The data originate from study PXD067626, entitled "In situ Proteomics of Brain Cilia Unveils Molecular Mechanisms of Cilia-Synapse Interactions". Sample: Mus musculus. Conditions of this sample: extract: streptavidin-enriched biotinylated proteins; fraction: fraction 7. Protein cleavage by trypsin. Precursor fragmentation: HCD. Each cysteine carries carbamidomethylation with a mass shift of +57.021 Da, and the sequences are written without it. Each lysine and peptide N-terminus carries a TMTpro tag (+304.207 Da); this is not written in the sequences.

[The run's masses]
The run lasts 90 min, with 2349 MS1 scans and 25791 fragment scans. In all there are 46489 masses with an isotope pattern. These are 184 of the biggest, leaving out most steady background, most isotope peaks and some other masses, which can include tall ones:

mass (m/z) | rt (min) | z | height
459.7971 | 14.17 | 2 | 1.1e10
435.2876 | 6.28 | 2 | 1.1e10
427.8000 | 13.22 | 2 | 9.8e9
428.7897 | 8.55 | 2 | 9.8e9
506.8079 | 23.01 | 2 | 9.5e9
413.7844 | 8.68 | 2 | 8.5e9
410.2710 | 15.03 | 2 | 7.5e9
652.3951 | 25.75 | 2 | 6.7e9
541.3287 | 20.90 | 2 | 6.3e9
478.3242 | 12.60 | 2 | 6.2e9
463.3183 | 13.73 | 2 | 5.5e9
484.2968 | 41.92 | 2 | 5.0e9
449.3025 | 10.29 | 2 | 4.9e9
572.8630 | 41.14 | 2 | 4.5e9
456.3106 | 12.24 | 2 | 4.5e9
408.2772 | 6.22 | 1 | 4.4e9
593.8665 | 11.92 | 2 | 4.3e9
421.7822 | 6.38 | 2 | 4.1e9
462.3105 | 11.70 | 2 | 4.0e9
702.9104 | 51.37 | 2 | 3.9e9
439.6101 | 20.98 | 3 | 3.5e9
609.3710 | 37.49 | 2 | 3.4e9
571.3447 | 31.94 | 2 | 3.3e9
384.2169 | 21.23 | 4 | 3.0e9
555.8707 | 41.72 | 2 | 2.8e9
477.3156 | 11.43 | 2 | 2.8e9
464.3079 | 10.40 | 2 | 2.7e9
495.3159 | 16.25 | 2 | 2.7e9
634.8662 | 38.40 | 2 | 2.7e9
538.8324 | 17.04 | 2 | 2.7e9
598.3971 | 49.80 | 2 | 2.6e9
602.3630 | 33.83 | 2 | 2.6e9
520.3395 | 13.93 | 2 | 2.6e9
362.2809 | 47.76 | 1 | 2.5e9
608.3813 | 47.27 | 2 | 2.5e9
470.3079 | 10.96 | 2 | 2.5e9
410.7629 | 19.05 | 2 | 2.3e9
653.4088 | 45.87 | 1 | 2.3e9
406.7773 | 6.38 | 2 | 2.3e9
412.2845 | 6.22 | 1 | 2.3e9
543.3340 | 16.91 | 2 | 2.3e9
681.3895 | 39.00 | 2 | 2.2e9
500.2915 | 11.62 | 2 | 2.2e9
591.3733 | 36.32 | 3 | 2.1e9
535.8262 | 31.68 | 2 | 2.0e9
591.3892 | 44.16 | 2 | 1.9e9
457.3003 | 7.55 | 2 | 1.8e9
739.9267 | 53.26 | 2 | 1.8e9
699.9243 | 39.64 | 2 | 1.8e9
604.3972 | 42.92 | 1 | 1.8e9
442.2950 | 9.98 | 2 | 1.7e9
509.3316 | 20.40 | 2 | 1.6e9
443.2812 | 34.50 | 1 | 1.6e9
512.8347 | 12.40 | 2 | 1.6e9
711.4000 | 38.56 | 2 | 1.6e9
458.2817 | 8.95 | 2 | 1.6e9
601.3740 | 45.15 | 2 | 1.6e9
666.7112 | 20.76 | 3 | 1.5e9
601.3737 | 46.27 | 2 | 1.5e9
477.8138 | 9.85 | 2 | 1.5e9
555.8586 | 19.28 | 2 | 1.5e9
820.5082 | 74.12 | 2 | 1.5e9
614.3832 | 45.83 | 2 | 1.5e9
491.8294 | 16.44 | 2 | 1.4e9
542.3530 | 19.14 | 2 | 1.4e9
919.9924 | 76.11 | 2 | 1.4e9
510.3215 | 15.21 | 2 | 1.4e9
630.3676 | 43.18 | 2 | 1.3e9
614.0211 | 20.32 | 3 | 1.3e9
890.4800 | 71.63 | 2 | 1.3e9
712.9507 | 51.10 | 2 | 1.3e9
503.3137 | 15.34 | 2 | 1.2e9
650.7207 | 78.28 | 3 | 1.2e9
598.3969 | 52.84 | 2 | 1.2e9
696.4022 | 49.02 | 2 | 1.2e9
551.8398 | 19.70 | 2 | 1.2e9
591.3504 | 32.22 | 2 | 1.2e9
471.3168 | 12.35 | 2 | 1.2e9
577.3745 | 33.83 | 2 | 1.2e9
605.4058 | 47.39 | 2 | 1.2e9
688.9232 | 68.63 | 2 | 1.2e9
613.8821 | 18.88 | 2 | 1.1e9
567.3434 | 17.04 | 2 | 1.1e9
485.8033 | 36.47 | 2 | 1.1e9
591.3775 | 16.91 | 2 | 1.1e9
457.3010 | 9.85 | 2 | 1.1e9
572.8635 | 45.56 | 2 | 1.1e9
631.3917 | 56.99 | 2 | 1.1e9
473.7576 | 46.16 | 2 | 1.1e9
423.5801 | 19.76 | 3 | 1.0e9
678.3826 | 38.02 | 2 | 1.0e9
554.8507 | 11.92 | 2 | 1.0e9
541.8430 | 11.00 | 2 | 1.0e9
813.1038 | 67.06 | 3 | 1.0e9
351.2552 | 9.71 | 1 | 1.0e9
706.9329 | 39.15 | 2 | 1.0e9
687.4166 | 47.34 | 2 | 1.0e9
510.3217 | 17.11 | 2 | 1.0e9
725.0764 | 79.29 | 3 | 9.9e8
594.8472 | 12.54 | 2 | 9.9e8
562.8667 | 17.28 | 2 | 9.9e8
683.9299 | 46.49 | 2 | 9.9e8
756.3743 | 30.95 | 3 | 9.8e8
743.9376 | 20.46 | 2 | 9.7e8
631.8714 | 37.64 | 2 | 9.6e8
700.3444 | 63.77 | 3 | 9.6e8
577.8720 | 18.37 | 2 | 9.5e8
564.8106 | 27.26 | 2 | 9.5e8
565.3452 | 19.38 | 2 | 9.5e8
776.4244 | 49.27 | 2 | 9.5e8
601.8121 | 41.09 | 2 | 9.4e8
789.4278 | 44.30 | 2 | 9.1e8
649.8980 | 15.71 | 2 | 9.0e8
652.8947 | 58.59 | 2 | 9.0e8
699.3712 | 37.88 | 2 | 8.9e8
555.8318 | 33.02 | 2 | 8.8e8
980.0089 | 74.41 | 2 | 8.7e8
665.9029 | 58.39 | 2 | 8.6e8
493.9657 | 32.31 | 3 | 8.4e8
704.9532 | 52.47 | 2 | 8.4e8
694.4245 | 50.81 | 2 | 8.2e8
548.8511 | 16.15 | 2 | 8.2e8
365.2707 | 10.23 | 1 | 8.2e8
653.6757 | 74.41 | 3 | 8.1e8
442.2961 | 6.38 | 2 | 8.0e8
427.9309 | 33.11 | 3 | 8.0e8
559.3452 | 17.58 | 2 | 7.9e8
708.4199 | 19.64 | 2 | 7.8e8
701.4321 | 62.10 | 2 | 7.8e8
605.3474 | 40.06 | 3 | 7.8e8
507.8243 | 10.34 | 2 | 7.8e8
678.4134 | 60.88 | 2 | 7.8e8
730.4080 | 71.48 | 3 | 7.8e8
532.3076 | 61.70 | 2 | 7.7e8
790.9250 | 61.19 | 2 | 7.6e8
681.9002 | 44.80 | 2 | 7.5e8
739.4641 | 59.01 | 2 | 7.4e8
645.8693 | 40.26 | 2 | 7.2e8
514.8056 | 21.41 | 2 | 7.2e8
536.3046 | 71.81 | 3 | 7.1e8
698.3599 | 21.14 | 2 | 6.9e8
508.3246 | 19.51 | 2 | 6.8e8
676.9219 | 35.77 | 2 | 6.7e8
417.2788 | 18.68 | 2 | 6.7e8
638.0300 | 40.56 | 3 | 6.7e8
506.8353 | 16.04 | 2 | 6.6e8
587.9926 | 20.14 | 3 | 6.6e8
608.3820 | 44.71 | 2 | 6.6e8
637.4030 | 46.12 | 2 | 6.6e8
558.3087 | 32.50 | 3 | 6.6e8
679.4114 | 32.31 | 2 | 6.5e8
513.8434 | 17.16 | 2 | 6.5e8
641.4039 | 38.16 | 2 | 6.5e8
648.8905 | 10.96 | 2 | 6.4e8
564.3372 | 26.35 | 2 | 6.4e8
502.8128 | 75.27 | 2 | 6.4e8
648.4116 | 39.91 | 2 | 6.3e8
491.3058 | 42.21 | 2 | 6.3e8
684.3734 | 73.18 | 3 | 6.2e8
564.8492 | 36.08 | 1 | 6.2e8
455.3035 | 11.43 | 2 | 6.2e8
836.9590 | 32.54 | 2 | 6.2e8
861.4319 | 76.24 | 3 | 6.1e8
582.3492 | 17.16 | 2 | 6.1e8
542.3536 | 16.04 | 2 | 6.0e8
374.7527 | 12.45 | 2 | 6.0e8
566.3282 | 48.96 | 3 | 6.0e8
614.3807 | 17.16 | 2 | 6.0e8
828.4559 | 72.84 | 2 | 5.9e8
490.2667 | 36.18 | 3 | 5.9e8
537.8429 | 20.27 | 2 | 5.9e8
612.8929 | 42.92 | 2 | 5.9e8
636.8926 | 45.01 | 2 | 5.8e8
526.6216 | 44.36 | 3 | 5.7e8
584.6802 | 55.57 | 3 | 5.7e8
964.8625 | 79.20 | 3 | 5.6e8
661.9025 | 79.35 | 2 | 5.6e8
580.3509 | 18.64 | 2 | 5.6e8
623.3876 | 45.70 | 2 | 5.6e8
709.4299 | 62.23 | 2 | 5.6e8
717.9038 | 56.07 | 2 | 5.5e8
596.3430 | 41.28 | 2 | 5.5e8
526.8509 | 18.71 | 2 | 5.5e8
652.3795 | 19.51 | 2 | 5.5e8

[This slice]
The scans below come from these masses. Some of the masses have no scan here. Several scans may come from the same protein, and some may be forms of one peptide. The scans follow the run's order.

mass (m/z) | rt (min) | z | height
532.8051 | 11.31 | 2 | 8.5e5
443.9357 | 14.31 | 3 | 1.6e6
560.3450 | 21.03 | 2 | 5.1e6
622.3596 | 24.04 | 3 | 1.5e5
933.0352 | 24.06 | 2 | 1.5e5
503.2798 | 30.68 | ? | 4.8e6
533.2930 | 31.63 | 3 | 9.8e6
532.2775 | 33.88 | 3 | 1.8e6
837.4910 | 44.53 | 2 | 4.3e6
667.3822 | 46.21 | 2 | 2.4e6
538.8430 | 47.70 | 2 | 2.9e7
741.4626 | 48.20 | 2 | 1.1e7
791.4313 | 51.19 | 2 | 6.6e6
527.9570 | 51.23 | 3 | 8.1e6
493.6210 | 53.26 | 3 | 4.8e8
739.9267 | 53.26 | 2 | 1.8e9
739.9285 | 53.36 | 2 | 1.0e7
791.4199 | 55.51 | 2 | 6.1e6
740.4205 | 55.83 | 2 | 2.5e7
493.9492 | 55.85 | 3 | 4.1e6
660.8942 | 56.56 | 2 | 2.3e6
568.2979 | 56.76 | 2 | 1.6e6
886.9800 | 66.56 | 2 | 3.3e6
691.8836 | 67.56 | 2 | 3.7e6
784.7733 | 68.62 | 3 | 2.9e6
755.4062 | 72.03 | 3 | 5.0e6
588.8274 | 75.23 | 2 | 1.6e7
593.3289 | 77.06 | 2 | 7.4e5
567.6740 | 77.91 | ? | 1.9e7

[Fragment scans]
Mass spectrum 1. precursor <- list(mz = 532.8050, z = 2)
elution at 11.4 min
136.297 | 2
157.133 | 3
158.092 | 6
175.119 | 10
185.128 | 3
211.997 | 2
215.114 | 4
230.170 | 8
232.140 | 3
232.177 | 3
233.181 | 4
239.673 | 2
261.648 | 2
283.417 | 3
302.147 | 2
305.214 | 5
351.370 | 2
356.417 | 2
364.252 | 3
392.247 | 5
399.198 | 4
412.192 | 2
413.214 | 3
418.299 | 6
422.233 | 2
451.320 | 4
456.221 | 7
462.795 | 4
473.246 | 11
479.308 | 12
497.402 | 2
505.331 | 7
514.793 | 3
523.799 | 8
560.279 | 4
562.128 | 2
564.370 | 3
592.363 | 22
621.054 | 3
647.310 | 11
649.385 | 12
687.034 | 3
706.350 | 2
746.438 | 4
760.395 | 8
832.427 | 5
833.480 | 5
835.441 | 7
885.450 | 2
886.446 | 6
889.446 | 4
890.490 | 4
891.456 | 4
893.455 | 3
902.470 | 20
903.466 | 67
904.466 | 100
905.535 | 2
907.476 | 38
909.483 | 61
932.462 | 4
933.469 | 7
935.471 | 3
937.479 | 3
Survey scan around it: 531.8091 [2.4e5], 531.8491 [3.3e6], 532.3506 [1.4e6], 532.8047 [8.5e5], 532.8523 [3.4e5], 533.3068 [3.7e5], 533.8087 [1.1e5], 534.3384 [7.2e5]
Peptide: LSSGPSGR - probable, 90%
Labelled peaks:
ion	m/z
y1-NH3	158.092
y1	175.119
y2-NH3	215.114
y2	232.140
y3-NH3	302.147
cleaved tag	305.214
y4-NH3	399.198
b1	418.299
y5-NH3	456.221
y5	473.246
b2	505.331
parent-H2O 2+	523.799
y6	560.279
a3	564.370
b3	592.363
y7	647.310
b4	649.385
b5	746.438
b7	890.490

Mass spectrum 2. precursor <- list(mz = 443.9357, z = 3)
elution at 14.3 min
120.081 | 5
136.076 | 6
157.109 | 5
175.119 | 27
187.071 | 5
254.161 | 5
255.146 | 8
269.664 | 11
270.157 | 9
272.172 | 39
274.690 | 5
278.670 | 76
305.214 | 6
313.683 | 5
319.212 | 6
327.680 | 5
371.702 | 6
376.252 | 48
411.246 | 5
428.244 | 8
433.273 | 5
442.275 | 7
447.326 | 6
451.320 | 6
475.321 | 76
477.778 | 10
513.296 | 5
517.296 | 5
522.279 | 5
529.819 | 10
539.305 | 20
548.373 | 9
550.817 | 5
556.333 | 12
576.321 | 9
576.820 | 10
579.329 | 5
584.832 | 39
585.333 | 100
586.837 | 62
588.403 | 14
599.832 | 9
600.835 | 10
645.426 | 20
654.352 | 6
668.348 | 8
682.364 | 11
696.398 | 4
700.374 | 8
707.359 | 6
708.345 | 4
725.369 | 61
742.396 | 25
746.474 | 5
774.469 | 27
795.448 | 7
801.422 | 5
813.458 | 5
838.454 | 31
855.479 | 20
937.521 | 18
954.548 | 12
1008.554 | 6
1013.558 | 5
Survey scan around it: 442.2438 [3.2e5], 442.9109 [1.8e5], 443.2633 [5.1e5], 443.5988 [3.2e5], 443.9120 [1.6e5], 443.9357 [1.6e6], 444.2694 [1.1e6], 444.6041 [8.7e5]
Peptide: AVLGEQRPR - confident, 99%
Labelled peaks:
ion	m/z
y1-H2O	157.109
y1	175.119
internal GE	187.071
y2-H2O	254.161
y2-NH3	255.146
y4-NH3 2+	270.157
y2	272.172
y4 2+	278.670
cleaved tag	305.214
y6 2+	371.702
b1	376.252
y3-NH3	411.246
y7 2+	428.244
a2	447.326
b2	475.321
y8 2+	477.778
b7 2+	529.819
y4-NH3	539.305
y4	556.333
b3	588.403
b4	645.426
y5-NH3	668.348
y6-NH3	725.369
y6	742.396
a5	746.474
b5	774.469
y7-NH3	838.454
y7	855.479
y8-NH3	937.521
y8	954.548

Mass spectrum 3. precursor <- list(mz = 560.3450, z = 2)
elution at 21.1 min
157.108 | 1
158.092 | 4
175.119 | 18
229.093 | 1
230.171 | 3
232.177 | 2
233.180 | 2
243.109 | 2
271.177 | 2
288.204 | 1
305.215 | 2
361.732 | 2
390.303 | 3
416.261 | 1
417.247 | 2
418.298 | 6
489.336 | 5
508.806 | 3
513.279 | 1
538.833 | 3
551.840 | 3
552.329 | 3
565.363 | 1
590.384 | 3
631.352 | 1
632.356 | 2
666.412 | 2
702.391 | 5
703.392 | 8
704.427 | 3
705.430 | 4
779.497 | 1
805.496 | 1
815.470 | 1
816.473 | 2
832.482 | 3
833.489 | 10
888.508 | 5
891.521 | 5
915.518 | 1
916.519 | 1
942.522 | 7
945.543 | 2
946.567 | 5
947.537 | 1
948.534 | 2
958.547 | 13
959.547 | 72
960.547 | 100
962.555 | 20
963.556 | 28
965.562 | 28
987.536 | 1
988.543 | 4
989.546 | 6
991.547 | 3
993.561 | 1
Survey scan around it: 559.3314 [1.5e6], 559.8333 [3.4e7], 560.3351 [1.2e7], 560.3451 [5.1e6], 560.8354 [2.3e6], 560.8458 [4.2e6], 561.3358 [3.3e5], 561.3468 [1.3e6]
Peptide: IATNQLR - probable, 90%
Labelled peaks:
ion	m/z
y1-H2O	157.108
y1-NH3	158.092
y1	175.119
y2-NH3	271.177
y2	288.204
cleaved tag	305.215
a1	390.303
y3	416.261
b1	418.298
b2	489.336
y4-NH3	513.279
b3	590.384
y5	631.352
y6	702.391
b4	704.427
b5	832.482

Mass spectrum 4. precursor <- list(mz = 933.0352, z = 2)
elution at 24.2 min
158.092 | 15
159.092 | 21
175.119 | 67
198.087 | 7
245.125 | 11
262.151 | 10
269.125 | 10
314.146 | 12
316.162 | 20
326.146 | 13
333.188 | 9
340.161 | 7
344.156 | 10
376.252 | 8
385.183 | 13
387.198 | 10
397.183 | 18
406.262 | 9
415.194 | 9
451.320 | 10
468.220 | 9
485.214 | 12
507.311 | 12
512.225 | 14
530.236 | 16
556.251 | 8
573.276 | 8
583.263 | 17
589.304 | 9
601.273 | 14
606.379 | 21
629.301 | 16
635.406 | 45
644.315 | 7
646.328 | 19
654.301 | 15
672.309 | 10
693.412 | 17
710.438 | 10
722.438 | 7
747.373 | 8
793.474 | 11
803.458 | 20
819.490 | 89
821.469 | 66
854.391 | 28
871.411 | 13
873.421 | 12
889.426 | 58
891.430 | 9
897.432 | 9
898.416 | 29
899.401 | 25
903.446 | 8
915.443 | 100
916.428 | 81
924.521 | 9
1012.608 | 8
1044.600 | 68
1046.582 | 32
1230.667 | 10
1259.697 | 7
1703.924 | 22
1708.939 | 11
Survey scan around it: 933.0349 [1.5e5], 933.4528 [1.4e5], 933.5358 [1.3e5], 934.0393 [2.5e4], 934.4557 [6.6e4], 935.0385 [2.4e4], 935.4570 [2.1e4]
Peptide: TTVSQPQPSPSK - confident, 99%
Labelled peaks:
ion	m/z
b1	406.262
y1	451.320
b2	507.311
b3	606.379
y3	635.406
b4	693.412
y4	722.438
a5	793.474
b5-H2O	803.458
y5	819.490
b5	821.469
parent-NH3 2+	924.521
y7	1044.600
b7	1046.582
b9	1230.667
y9	1259.697

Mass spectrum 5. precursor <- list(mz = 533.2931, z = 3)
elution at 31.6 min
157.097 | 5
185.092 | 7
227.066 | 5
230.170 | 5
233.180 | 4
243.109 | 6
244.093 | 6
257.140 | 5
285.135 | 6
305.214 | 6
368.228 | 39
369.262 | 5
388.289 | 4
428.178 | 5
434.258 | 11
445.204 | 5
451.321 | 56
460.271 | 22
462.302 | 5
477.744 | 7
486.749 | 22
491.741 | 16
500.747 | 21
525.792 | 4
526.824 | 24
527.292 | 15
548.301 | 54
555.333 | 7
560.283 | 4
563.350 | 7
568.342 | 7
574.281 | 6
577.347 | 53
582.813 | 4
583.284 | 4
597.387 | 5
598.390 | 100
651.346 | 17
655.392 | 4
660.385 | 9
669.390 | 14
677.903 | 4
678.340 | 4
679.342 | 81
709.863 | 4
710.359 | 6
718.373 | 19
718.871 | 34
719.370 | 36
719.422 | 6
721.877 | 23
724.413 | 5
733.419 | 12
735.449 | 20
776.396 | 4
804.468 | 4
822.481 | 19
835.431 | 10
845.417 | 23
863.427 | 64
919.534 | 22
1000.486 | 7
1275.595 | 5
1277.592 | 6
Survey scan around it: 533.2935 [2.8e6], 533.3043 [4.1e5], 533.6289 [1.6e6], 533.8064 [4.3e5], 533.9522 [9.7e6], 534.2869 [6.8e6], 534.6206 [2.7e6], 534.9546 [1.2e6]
Peptide: ENMPSHFK - confident, 99%
Labelled peaks:
ion	m/z
internal PS-CO	157.097
internal PS	185.092
internal HF-CO	257.140
internal HF	285.135
cleaved tag	305.214
y3 2+	368.228
b1	434.258
y1	451.321
y5 2+	460.271
b6-H2O 2+	491.741
b6 2+	500.747
y6 2+	525.792
parent-H2O 3+	527.292
b2	548.301
b7 2+	574.281
y7 2+	582.813
y2	598.390
a3	651.346
b3	679.342
y3	735.449
b4	776.396
y4-H2O	804.468
y4	822.481
a5	835.431
b5-H2O	845.417
b5	863.427
y5	919.534
b6	1000.486

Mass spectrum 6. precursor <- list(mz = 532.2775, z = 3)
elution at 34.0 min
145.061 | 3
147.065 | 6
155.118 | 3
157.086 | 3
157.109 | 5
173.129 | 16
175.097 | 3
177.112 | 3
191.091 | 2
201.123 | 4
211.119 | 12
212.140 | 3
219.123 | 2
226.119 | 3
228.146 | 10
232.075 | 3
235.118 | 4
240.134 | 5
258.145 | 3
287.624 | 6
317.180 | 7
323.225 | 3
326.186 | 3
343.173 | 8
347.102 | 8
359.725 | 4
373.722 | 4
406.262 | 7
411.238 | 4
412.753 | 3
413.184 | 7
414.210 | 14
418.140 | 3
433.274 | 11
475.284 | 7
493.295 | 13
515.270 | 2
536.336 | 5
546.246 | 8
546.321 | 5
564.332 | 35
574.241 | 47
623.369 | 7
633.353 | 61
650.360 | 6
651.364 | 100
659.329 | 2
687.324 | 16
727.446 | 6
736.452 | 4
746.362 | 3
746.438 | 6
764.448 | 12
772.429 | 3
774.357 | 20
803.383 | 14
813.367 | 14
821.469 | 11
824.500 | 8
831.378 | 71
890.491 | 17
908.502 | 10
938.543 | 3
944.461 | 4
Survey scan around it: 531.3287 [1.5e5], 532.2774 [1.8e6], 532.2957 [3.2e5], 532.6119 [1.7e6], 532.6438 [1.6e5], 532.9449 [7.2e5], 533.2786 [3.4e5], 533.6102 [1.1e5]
Peptide: no peptide assigned

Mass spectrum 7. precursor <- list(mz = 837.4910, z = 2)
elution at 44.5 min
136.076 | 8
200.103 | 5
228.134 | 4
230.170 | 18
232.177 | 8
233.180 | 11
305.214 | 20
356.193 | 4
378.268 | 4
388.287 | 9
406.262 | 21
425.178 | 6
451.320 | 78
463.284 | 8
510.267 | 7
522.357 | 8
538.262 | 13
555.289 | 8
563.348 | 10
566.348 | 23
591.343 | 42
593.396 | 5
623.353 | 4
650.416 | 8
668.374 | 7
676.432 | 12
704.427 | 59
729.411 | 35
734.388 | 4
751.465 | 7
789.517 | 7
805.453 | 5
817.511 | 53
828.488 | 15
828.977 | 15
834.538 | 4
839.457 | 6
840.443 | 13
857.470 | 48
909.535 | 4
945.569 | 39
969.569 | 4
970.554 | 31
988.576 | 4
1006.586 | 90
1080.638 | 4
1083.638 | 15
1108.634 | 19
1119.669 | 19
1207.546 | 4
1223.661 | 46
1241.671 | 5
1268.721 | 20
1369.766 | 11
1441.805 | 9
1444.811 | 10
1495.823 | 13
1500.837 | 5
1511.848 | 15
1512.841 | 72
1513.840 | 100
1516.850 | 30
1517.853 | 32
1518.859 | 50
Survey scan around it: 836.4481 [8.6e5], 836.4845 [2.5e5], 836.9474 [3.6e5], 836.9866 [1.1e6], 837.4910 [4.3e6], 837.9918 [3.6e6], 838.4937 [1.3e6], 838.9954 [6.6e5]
Peptide: TGQLIQYDK - confident, 99%
Labelled peaks:
ion	m/z
imm. Y	136.076
cleaved tag	305.214
a1	378.268
b1	406.262
y1	451.320
b2	463.284
a3	563.348
y2	566.348
b3	591.343
a4	676.432
b4	704.427
y3	729.411
a5	789.517
b5	817.511
parent-H2O 2+	828.488
parent-NH3 2+	828.977
y4-H2O	839.457
y4-NH3	840.443
y4	857.470
b6	945.569
y5	970.554
a7	1080.638
y6	1083.638
b7	1108.634
b8	1223.661
y8	1268.721

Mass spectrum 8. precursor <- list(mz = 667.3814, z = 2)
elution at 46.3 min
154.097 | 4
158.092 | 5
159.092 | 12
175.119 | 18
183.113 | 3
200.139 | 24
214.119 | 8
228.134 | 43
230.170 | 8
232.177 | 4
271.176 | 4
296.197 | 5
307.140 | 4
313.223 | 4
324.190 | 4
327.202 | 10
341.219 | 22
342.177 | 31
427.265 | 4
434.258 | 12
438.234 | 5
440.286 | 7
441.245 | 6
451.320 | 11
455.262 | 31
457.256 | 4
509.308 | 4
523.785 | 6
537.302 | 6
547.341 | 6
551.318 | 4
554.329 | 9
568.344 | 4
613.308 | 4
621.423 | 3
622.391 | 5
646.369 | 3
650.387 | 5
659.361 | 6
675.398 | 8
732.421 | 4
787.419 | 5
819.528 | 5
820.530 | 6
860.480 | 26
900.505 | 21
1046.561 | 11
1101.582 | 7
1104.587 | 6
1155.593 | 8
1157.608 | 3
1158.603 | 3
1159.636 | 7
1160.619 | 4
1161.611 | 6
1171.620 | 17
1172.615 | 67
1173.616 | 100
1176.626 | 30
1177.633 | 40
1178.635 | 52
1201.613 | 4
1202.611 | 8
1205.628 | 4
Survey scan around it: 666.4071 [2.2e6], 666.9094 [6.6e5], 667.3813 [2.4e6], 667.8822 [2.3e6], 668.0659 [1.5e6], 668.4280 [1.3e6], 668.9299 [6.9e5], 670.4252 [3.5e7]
Peptide: ELQGQWLR - confident, 99%
Labelled peaks:
ion	m/z
y1-NH3	158.092
imm. W	159.092
y1	175.119
y2-NH3	271.176
b1	434.258
y3-NH3	457.256
b2	547.341
y5	659.361
b3	675.398
b4	732.421
y6	787.419
b5	860.480
y7	900.505
b6	1046.561
b7	1159.636

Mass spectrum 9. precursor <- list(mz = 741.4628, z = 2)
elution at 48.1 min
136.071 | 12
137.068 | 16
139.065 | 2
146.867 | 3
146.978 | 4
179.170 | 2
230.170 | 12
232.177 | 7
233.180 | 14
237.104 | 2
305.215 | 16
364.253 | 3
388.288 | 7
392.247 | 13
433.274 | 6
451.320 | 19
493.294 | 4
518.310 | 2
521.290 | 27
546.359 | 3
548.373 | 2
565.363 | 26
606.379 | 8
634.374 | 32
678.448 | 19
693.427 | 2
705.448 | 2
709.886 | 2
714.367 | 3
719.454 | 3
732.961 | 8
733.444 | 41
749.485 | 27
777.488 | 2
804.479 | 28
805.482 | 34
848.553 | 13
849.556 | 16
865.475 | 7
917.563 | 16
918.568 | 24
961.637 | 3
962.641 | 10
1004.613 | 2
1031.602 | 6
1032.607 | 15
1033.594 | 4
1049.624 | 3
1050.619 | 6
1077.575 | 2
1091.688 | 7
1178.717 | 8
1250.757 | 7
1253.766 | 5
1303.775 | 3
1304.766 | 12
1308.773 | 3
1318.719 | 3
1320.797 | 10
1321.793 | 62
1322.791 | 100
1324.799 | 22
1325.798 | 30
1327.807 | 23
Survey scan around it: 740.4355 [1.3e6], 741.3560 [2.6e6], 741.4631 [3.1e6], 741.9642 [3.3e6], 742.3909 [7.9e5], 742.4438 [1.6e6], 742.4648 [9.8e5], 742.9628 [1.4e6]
Peptide: SEIVALNK - confident, 99%
Labelled peaks:
ion	m/z
cleaved tag	305.215
a1	364.253
b1	392.247
y1	451.320
a2	493.294
b2	521.290
y2	565.363
a3	606.379
b3	634.374
y3	678.448
a4	705.448
b4	733.444
y4	749.485
b5	804.479
y5	848.553
b6	917.563
y6	961.637
b7	1031.602

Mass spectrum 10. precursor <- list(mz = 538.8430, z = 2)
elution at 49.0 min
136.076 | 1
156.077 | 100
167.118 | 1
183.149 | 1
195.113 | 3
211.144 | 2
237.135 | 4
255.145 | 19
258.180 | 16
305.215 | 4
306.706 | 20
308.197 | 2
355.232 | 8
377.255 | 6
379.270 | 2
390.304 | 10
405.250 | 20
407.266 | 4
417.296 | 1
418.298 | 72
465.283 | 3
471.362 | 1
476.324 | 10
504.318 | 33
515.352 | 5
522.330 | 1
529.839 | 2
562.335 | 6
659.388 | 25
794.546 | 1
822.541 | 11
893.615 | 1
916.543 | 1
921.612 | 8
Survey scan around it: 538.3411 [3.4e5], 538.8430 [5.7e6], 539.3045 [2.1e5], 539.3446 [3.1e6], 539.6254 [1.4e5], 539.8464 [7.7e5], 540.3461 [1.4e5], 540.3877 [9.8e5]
Peptide: IPPPLVH - confident, 98%
Labelled peaks:
ion	m/z
y1	156.077
internal PP-CO	167.118
internal PL-CO	183.149
internal PP	195.113
internal PL	211.144
y2-H2O	237.135
y2	255.145
cleaved tag	305.215
internal PPL	308.197
a1	390.304
internal PPPL	405.250
internal PPLV	407.266
b1	418.298
y4	465.283
internal PPPLV	504.318
b2	515.352
parent-H2O 2+	529.839
y5	562.335
y6	659.388
a5	794.546
b5	822.541
a6	893.615
b6	921.612

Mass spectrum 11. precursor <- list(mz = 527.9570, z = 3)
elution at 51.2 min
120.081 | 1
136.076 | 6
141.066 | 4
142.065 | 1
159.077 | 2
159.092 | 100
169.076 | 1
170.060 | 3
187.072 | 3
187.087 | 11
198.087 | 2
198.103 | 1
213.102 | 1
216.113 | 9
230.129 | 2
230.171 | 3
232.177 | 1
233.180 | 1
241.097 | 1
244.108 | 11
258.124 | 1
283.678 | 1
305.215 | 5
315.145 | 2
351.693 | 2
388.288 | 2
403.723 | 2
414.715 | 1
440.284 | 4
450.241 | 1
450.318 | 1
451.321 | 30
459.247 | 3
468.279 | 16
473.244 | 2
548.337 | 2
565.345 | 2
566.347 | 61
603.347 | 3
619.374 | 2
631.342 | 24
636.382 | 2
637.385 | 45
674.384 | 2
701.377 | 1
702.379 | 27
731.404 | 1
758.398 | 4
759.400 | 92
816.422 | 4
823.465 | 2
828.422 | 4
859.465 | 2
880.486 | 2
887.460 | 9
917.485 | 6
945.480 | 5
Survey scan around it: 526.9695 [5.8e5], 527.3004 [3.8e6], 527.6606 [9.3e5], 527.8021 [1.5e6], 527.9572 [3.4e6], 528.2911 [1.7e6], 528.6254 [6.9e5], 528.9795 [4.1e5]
Peptide: YYAGWADK - confident, 99%
Labelled peaks:
ion	m/z
imm. Y	136.076
internal AD-CO	159.077
imm. W	159.092
internal AD	187.072
internal GW-CO	216.113
internal WA-CO	230.129
internal GW	244.108
internal WA	258.124
y2 2+	283.678
cleaved tag	305.215
internal AGW	315.145
y4-NH3 2+	403.723
a1	440.284
y1	451.321
b1	468.279
y2-H2O	548.337
y2	566.347
a2	603.347
y3-H2O	619.374
b2	631.342
y3	637.385
a3	674.384
b3	702.379
a4	731.404
b4	759.400
y4	823.465
y5	880.486
a5	917.485
b5	945.480

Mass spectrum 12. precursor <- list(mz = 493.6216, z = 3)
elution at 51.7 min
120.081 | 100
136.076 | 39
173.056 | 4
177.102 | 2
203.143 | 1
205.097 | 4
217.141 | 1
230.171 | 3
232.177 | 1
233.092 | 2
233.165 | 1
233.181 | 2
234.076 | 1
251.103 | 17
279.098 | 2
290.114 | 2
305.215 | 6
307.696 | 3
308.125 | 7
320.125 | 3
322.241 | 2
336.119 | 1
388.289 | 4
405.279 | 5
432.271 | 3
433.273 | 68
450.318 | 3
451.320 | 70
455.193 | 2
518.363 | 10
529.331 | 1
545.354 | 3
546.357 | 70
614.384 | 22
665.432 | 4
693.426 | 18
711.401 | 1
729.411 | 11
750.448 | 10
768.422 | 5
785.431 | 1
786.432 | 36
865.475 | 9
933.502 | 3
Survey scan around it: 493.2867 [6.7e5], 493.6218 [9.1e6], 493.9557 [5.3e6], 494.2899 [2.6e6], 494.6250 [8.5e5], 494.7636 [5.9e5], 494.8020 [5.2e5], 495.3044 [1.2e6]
Peptide: QIFGDYK - confident, 99%
Labelled peaks:
ion	m/z
imm. F	120.081
imm. Y	136.076
internal GD	173.056
internal FG-CO	177.102
internal FG	205.097
internal DY-CO	251.103
internal DY	279.098
cleaved tag	305.215
y2 2+	307.696
internal FGD	320.125
internal GDY	336.119
a1	405.279
b1	433.273
y1	451.320
a2	518.363
b2-NH3	529.331
b2	546.357
y2	614.384
a3	665.432
b3	693.426
y3-H2O	711.401
y3	729.411
b4	750.448
y4-H2O	768.422
y4	786.432
b5	865.475
y5	933.502

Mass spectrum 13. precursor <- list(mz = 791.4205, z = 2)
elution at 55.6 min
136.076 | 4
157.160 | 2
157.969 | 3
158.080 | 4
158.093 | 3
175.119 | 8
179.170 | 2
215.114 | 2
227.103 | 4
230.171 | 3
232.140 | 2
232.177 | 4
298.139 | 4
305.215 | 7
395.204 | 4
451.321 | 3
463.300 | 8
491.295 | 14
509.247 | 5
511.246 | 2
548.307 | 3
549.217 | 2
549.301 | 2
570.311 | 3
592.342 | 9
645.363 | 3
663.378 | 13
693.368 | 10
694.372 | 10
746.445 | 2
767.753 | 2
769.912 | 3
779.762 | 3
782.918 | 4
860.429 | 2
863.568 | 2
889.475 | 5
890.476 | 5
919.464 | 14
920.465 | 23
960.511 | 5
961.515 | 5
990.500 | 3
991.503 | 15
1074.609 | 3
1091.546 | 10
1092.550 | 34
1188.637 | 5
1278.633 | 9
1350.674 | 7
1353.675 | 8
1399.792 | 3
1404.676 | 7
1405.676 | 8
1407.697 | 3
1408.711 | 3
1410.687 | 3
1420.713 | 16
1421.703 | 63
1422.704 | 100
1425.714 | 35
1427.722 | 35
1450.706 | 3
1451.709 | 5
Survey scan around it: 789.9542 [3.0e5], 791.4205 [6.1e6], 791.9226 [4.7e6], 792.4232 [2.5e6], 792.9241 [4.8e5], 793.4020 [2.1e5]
Peptide: WTAPEALNYGR - confident, 99%
Labelled peaks:
ion	m/z
imm. Y	136.076
y1-NH3	158.093
y1	175.119
y2-NH3	215.114
y2	232.140
internal APE	298.139
cleaved tag	305.215
y3	395.204
a1	463.300
b1	491.295
y4	509.247
b2	592.342
b3-H2O	645.363
b3	663.378
y6	693.368
b5	889.475
b5 M+1	890.476
y8	919.464
b6	960.511
b6 M+1	961.515
y9	990.500
y10	1091.546

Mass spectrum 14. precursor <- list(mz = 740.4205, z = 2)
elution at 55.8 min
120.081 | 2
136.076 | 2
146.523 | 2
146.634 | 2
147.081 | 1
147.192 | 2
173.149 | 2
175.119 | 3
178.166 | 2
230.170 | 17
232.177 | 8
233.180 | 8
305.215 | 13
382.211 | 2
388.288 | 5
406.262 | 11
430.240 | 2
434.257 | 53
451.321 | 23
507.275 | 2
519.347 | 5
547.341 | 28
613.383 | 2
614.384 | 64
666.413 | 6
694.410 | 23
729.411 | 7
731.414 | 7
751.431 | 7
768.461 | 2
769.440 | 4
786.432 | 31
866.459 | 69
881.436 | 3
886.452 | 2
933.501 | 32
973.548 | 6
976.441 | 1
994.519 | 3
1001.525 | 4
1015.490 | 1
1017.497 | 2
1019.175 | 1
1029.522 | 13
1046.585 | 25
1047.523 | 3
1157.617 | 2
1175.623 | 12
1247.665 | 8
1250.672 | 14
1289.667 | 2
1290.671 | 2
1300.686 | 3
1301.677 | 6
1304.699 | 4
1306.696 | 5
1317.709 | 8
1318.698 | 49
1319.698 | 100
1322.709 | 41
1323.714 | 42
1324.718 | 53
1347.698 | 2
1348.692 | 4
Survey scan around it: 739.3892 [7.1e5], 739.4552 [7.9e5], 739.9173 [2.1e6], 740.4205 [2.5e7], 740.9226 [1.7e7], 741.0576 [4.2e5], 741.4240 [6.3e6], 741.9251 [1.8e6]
Relative to scan 12, the neutral mass is about 0.98 Da heavier. Recurring here: that scan's y1, y2, y3, y4 and y5. Moved by the same mass: that scan's b1 to 434.257, b2 to 547.341, b3 to 694.410, b4 to 751.431, b5 to 866.459.
Peptide: Q(deam)IFGDYK - confident, 99%
Labelled peaks:
ion	m/z
imm. F	120.081
imm. Y	136.076
cleaved tag	305.215
a1	406.262
b1	434.257
y1	451.321
a2	519.347
b2	547.341
y2	614.384
a3	666.413
b3	694.410
y3	729.411
parent-H2O 2+	731.414
b4	751.431
y4	786.432
b5	866.459
y5	933.501
a6	1001.525
b6	1029.522
y6	1046.585

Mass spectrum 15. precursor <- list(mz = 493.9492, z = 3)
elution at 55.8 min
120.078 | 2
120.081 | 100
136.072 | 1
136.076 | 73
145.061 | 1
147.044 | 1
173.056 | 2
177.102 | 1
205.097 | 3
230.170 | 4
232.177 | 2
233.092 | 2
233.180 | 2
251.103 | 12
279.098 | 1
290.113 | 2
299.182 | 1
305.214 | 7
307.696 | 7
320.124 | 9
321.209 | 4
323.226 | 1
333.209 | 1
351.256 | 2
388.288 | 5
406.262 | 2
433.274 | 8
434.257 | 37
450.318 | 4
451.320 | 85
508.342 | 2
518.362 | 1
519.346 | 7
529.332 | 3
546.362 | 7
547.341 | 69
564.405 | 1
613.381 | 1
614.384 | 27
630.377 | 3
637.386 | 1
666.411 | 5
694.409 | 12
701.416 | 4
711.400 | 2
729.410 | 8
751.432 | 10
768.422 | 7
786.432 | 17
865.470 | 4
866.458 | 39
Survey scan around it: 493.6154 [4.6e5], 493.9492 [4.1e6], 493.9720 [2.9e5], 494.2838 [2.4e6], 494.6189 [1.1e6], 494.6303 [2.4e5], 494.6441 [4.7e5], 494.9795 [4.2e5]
The same neutral mass as scan 14, in a different charge state and at about the same time. The peaks in common include scan 14's b2, b3, b4, b5, y1, y2, y3 and y4.
Peptide: Q(deam)IFGDYK - confident, 99%
Labelled peaks:
ion	m/z
imm. F	120.081
imm. Y	136.076
internal GD-CO	145.061
internal GD	173.056
internal FG-CO	177.102
internal FG	205.097
internal DY-CO	251.103
internal DY	279.098
y2-NH3 2+	299.182
cleaved tag	305.214
y2 2+	307.696
internal FGD	320.124
a1	406.262
b1	434.257
y1	451.320
a2	519.346
b2-H2O	529.332
b2	547.341
y2	614.384
a3	666.411
b3	694.409
y3-H2O	711.400
y3	729.410
b4	751.432
y4-H2O	768.422
y4	786.432
b5	866.458

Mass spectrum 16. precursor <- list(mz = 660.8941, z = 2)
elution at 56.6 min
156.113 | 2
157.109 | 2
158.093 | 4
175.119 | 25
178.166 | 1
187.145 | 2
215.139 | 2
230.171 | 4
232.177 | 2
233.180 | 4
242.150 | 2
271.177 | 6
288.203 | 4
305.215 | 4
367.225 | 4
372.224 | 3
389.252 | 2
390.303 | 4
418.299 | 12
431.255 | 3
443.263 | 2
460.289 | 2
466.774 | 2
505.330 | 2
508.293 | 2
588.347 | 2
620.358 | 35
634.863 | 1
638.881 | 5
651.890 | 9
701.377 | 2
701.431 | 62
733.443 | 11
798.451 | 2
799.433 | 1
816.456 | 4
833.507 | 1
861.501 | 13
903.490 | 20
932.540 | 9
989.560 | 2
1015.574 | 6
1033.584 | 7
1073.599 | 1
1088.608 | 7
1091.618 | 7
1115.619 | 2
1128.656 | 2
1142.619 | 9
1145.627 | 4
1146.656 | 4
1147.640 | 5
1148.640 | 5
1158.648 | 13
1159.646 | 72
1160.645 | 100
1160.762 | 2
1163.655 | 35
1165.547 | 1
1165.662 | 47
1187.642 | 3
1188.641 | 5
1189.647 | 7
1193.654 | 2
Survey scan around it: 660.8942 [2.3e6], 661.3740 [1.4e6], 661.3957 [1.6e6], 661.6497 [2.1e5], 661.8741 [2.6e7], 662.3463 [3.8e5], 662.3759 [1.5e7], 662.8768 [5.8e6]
Peptide: LSDLQATLR - confident, 99%
Labelled peaks:
ion	m/z
y1-H2O	157.109
y1-NH3	158.093
y1	175.119
internal TL-CO	187.145
internal TL	215.139
internal LQ	242.150
y2-NH3	271.177
y2	288.203
cleaved tag	305.215
y3-NH3	372.224
y3	389.252
a1	390.303
b1	418.299
y4-NH3	443.263
y4	460.289
b2	505.330
y5	588.347
b3	620.358
parent-H2O 2+	651.890
y6	701.431
b4	733.443
y7-H2O	798.451
y7-NH3	799.433
y7	816.456
a5	833.507
b5	861.501
y8	903.490
b6	932.540
b7-H2O	1015.574
b7	1033.584
b8-H2O	1128.656

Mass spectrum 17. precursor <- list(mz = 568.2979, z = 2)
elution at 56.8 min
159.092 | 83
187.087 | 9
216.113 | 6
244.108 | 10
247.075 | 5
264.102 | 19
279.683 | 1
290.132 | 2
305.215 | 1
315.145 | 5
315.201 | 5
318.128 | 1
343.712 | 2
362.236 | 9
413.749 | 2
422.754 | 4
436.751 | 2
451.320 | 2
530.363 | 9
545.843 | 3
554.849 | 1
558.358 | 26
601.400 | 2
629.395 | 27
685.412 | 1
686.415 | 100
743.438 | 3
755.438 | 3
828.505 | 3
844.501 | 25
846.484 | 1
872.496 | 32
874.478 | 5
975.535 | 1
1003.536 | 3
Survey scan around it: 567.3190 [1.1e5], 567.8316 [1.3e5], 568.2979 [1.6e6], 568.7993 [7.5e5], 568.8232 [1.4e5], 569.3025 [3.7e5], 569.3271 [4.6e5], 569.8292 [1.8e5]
Peptide: GPVAGWMN - confident, 99%
Labelled peaks:
ion	m/z
imm. W	159.092
internal GW-CO	216.113
internal GW	244.108
y2-NH3	247.075
y2	264.102
internal WM-CO	290.132
cleaved tag	305.215
internal AGW	315.145
internal WM	318.128
b1	362.236
a3	530.363
b3	558.358
a4	601.400
b4	629.395
b5	686.415
a6	844.501
b6	872.496
a7	975.535
b7	1003.536

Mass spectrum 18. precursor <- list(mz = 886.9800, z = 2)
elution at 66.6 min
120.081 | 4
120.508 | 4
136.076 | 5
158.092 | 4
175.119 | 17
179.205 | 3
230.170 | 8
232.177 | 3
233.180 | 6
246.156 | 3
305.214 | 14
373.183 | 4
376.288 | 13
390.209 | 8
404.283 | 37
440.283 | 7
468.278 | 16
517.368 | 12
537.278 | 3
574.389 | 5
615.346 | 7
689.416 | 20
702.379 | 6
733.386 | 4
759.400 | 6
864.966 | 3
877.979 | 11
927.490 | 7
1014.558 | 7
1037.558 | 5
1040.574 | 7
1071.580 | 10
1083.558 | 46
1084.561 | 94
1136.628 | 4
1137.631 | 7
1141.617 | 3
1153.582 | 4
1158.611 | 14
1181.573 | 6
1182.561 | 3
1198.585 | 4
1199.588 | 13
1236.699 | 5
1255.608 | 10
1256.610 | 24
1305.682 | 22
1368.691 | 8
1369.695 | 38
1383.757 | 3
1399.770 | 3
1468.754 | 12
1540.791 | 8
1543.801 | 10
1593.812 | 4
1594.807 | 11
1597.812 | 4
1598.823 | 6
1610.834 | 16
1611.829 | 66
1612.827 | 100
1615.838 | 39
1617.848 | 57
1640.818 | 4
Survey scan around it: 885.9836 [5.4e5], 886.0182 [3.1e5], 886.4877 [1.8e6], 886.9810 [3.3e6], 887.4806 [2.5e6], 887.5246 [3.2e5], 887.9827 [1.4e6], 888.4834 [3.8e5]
Peptide: YFSGPAITLENTR - confident, 99%
Labelled peaks:
ion	m/z
imm. F	120.081
imm. Y	136.076
y1-NH3	158.092
y1	175.119
cleaved tag	305.214
y3-NH3	373.183
y3	390.209
a1	440.283
b1	468.278
b2	615.346
b3	702.379
y6	733.386
b4	759.400
parent-H2O 2+	877.979
b6	927.490
y9	1014.558
b7	1040.574
y10	1071.580
b8	1141.617
y11	1158.611
b9-H2O	1236.699
y12	1305.682
b10	1383.757

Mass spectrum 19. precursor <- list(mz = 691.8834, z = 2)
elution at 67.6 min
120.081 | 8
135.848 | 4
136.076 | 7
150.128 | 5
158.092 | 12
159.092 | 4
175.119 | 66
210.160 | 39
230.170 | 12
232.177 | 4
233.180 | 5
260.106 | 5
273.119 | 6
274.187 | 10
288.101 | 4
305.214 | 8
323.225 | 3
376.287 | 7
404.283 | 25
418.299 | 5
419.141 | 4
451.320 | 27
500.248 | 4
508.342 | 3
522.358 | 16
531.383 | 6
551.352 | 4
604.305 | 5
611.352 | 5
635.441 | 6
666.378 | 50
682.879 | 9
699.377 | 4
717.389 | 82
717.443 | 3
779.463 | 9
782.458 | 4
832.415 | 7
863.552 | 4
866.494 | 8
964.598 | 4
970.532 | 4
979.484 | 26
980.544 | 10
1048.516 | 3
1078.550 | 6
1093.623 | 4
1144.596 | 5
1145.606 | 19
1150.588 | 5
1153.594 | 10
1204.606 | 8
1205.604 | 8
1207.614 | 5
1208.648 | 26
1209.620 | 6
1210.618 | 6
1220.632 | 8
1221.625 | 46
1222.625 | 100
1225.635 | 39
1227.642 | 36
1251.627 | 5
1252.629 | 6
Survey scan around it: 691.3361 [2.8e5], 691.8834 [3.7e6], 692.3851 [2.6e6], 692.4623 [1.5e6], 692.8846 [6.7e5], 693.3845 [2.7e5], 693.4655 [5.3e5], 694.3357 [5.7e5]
Peptide: VFDISNLDR - confident, 99%
Labelled peaks:
ion	m/z
imm. F	120.081
y1-NH3	158.092
y1	175.119
y2-NH3	273.119
cleaved tag	305.214
a1	376.287
b1	404.283
y4-NH3	500.248
b2	551.352
y5	604.305
b3	666.378
parent-H2O 2+	682.879
y6-H2O	699.377
y6	717.389
b4	779.463
y7	832.415
b5	866.494
y8	979.484
b6	980.544
b7	1093.623
b8	1208.648

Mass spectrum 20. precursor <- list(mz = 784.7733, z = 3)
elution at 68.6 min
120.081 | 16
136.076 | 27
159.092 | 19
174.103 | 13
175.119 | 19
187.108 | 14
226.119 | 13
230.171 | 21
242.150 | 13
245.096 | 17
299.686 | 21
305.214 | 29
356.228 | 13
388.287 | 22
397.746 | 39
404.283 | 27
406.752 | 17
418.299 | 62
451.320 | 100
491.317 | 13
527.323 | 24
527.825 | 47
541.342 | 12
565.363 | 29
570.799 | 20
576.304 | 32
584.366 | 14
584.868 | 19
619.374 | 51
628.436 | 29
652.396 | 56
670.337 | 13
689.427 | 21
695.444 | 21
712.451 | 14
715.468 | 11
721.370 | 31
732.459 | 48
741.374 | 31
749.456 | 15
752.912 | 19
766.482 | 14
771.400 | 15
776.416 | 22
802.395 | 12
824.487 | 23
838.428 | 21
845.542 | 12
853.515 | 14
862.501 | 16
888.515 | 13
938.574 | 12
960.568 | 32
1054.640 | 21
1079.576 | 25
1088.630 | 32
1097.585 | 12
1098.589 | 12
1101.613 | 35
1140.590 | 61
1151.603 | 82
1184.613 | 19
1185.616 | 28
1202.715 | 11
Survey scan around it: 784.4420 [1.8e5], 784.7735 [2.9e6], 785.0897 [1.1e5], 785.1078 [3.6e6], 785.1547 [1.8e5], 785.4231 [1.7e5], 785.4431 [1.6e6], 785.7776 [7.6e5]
Peptide: SVQLLDQIPSYDTHK - confident, 98%
Labelled peaks:
ion	m/z
imm. Y	136.076
cleaved tag	305.214
y1	451.320
b2	491.317
y7 2+	576.304
b3	619.374
y3	689.427
b4	732.459
b5	845.542
b6	960.568
b7	1088.630
y7	1151.603

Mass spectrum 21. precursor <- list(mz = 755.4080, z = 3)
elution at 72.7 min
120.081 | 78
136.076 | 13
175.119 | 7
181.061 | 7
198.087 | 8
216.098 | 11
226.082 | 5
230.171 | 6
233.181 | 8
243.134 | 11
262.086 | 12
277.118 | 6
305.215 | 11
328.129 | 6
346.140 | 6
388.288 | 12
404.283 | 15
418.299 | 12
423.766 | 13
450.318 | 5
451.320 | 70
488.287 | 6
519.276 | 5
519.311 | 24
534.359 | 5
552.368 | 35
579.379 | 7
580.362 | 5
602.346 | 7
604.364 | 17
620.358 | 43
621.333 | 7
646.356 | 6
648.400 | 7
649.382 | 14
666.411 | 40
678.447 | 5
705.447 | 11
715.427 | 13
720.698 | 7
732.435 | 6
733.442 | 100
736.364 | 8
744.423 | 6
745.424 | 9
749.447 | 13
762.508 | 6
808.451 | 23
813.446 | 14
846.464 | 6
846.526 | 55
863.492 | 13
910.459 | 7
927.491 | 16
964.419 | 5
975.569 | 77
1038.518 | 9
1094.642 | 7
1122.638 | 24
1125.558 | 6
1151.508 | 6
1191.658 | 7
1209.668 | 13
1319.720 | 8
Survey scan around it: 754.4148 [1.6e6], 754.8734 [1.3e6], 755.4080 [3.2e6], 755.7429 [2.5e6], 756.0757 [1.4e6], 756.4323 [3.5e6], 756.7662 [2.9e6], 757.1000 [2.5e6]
Peptide: VDTILEFSQNM(ox)NTK - confident, 99%
Labelled peaks:
ion	m/z
imm. F	120.081
internal SQ-H2O	198.087
internal SQ	216.098
internal LE	243.134
internal NM(ox)	262.086
internal EF	277.118
cleaved tag	305.215
b1	404.283
y1	451.320
y6-H2O 2+	519.276
b2	519.311
y2-H2O	534.359
y2	552.368
b3-H2O	602.346
b3	620.358
y3-H2O	648.400
y3-NH3	649.382
y3	666.411
a4	705.447
b4-H2O	715.427
b4	733.442
y4-CH4SO	749.447
y4	813.446
b5	846.526
y5-CH4SO	863.492
y5-NH3	910.459
y5	927.491
b6	975.569
y6-NH3	1038.518
a7	1094.642
b7	1122.638
y7-NH3	1125.558
b8-H2O	1191.658
b8	1209.668
b9-H2O	1319.720

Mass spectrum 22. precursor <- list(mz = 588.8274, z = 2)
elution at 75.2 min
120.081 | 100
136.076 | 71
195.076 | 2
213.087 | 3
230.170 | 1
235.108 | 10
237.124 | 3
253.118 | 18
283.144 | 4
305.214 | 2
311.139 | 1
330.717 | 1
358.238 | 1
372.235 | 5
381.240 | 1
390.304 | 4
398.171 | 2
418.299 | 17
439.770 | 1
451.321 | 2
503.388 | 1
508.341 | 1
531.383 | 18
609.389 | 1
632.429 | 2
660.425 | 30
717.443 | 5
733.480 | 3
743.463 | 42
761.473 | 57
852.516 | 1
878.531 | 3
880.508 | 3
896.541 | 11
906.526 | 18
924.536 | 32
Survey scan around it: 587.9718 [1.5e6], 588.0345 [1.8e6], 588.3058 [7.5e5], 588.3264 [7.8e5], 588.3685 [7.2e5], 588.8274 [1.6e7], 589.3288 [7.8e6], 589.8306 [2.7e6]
Peptide: LIETYFS - probable, 95%
Labelled peaks:
ion	m/z
imm. F	120.081
imm. Y	136.076
y2-H2O	235.108
y2	253.118
internal YF-CO	283.144
cleaved tag	305.214
internal YF	311.139
a1	390.304
y3-H2O	398.171
b1	418.299
a2	503.388
b2	531.383
a3	632.429
b3	660.425
a4	733.480
b4-H2O	743.463
b4	761.473
a5	896.541
b5-H2O	906.526
b5	924.536

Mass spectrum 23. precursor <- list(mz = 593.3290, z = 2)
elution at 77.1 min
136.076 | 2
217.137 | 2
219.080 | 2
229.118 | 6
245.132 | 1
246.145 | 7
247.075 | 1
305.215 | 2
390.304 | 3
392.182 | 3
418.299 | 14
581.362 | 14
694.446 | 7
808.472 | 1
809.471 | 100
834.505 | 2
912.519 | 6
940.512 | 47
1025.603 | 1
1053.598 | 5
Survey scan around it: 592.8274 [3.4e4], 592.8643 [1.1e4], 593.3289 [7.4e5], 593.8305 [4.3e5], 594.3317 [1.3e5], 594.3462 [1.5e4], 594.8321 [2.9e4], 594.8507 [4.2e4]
Peptide: IYLDMLN - confident, 99%
Labelled peaks:
ion	m/z
imm. Y	136.076
internal ML-CO	217.137
internal DM-CO	219.080
y2-NH3	229.118
internal ML	245.132
y2	246.145
internal DM	247.075
cleaved tag	305.215
a1	390.304
internal YLD	392.182
b1	418.299
b2	581.362
b3	694.446
b4	809.471
a5	912.519
b5	940.512
a6	1025.603
b6	1053.598

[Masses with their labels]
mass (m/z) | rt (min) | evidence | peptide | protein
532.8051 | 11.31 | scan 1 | LSSGPSGR | -
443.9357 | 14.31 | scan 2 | AVLGEQRPR | Tcf25
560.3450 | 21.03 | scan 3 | IATNQLR | Rasgrf2
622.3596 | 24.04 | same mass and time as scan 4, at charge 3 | TTVSQPQPSPSK | Nckipsd
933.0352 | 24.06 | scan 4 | TTVSQPQPSPSK | Nckipsd
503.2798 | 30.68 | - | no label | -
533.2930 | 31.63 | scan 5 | ENMPSHFK | Pip4k2a
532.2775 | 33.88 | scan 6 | no label | -
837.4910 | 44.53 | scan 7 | TGQLIQYDK | Herc4
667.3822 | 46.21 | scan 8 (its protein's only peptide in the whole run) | ELQGQWLR | Etnk1 (rests on one peptide)
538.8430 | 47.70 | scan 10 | IPPPLVH | Ckmt1
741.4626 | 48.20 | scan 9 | SEIVALNK | Rasgrf2
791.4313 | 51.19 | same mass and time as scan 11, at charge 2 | YYAGWADK | Aldh2 (or a close relative)
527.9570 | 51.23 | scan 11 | YYAGWADK | Aldh2 (or a close relative)
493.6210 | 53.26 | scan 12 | QIFGDYK | Plp1
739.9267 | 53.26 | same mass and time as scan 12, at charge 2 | QIFGDYK | Plp1
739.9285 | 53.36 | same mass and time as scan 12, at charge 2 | QIFGDYK | Plp1
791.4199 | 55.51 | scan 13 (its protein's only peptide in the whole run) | WTAPEALNYGR | Fer (or a close relative) (rests on one peptide)
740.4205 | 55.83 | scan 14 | Q(deam)IFGDYK | Plp1
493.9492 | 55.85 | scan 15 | Q(deam)IFGDYK | Plp1
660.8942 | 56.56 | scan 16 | LSDLQATLR | Nckipsd
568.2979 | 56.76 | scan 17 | GPVAGWMN | Cndp2
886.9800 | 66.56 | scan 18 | YFSGPAITLENTR | Ube4b
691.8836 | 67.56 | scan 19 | VFDISNLDR | Ckmt1
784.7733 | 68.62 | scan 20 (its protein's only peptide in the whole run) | SVQLLDQIPSYDTHK | Tsc2 (rests on one peptide)
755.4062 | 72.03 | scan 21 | VDTILEFSQNM(ox)NTK | Xpo1
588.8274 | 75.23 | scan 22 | LIETYFS | Plp1
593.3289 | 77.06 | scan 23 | IYLDMLN | Xpo1
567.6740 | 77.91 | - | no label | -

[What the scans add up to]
- Scans 3 and 9: 2 peptides of Ras-specific guanine nucleotide-releasing factor 2 (Rasgrf2, P70392). These scans cover residues 159-165 and 180-187 of its 1189 residues.
- Scans 4 and 16: 2 peptides of NCK-interacting protein with SH3 domain (Nckipsd, Q9ESJ4). These scans cover residues 246-257 and 672-680 of its 714 residues.
- Scans 10 and 19: 2 peptides of Creatine kinase U-type, mitochondrial (Ckmt1, P30275). These scans cover residues 367-375 and 409-415 of its 418 residues.
- Scans 12, 14, 15 and 22: 2 peptides of Myelin proteolipid protein (Plp1, P60202). These scans cover residues 46-52 and 99-105 of its 277 residues.
- Scans 21 and 23: 2 peptides of Exportin-1 (Xpo1, Q6P5F9). These scans cover residues 63-76 and 713-719 of its 1071 residues.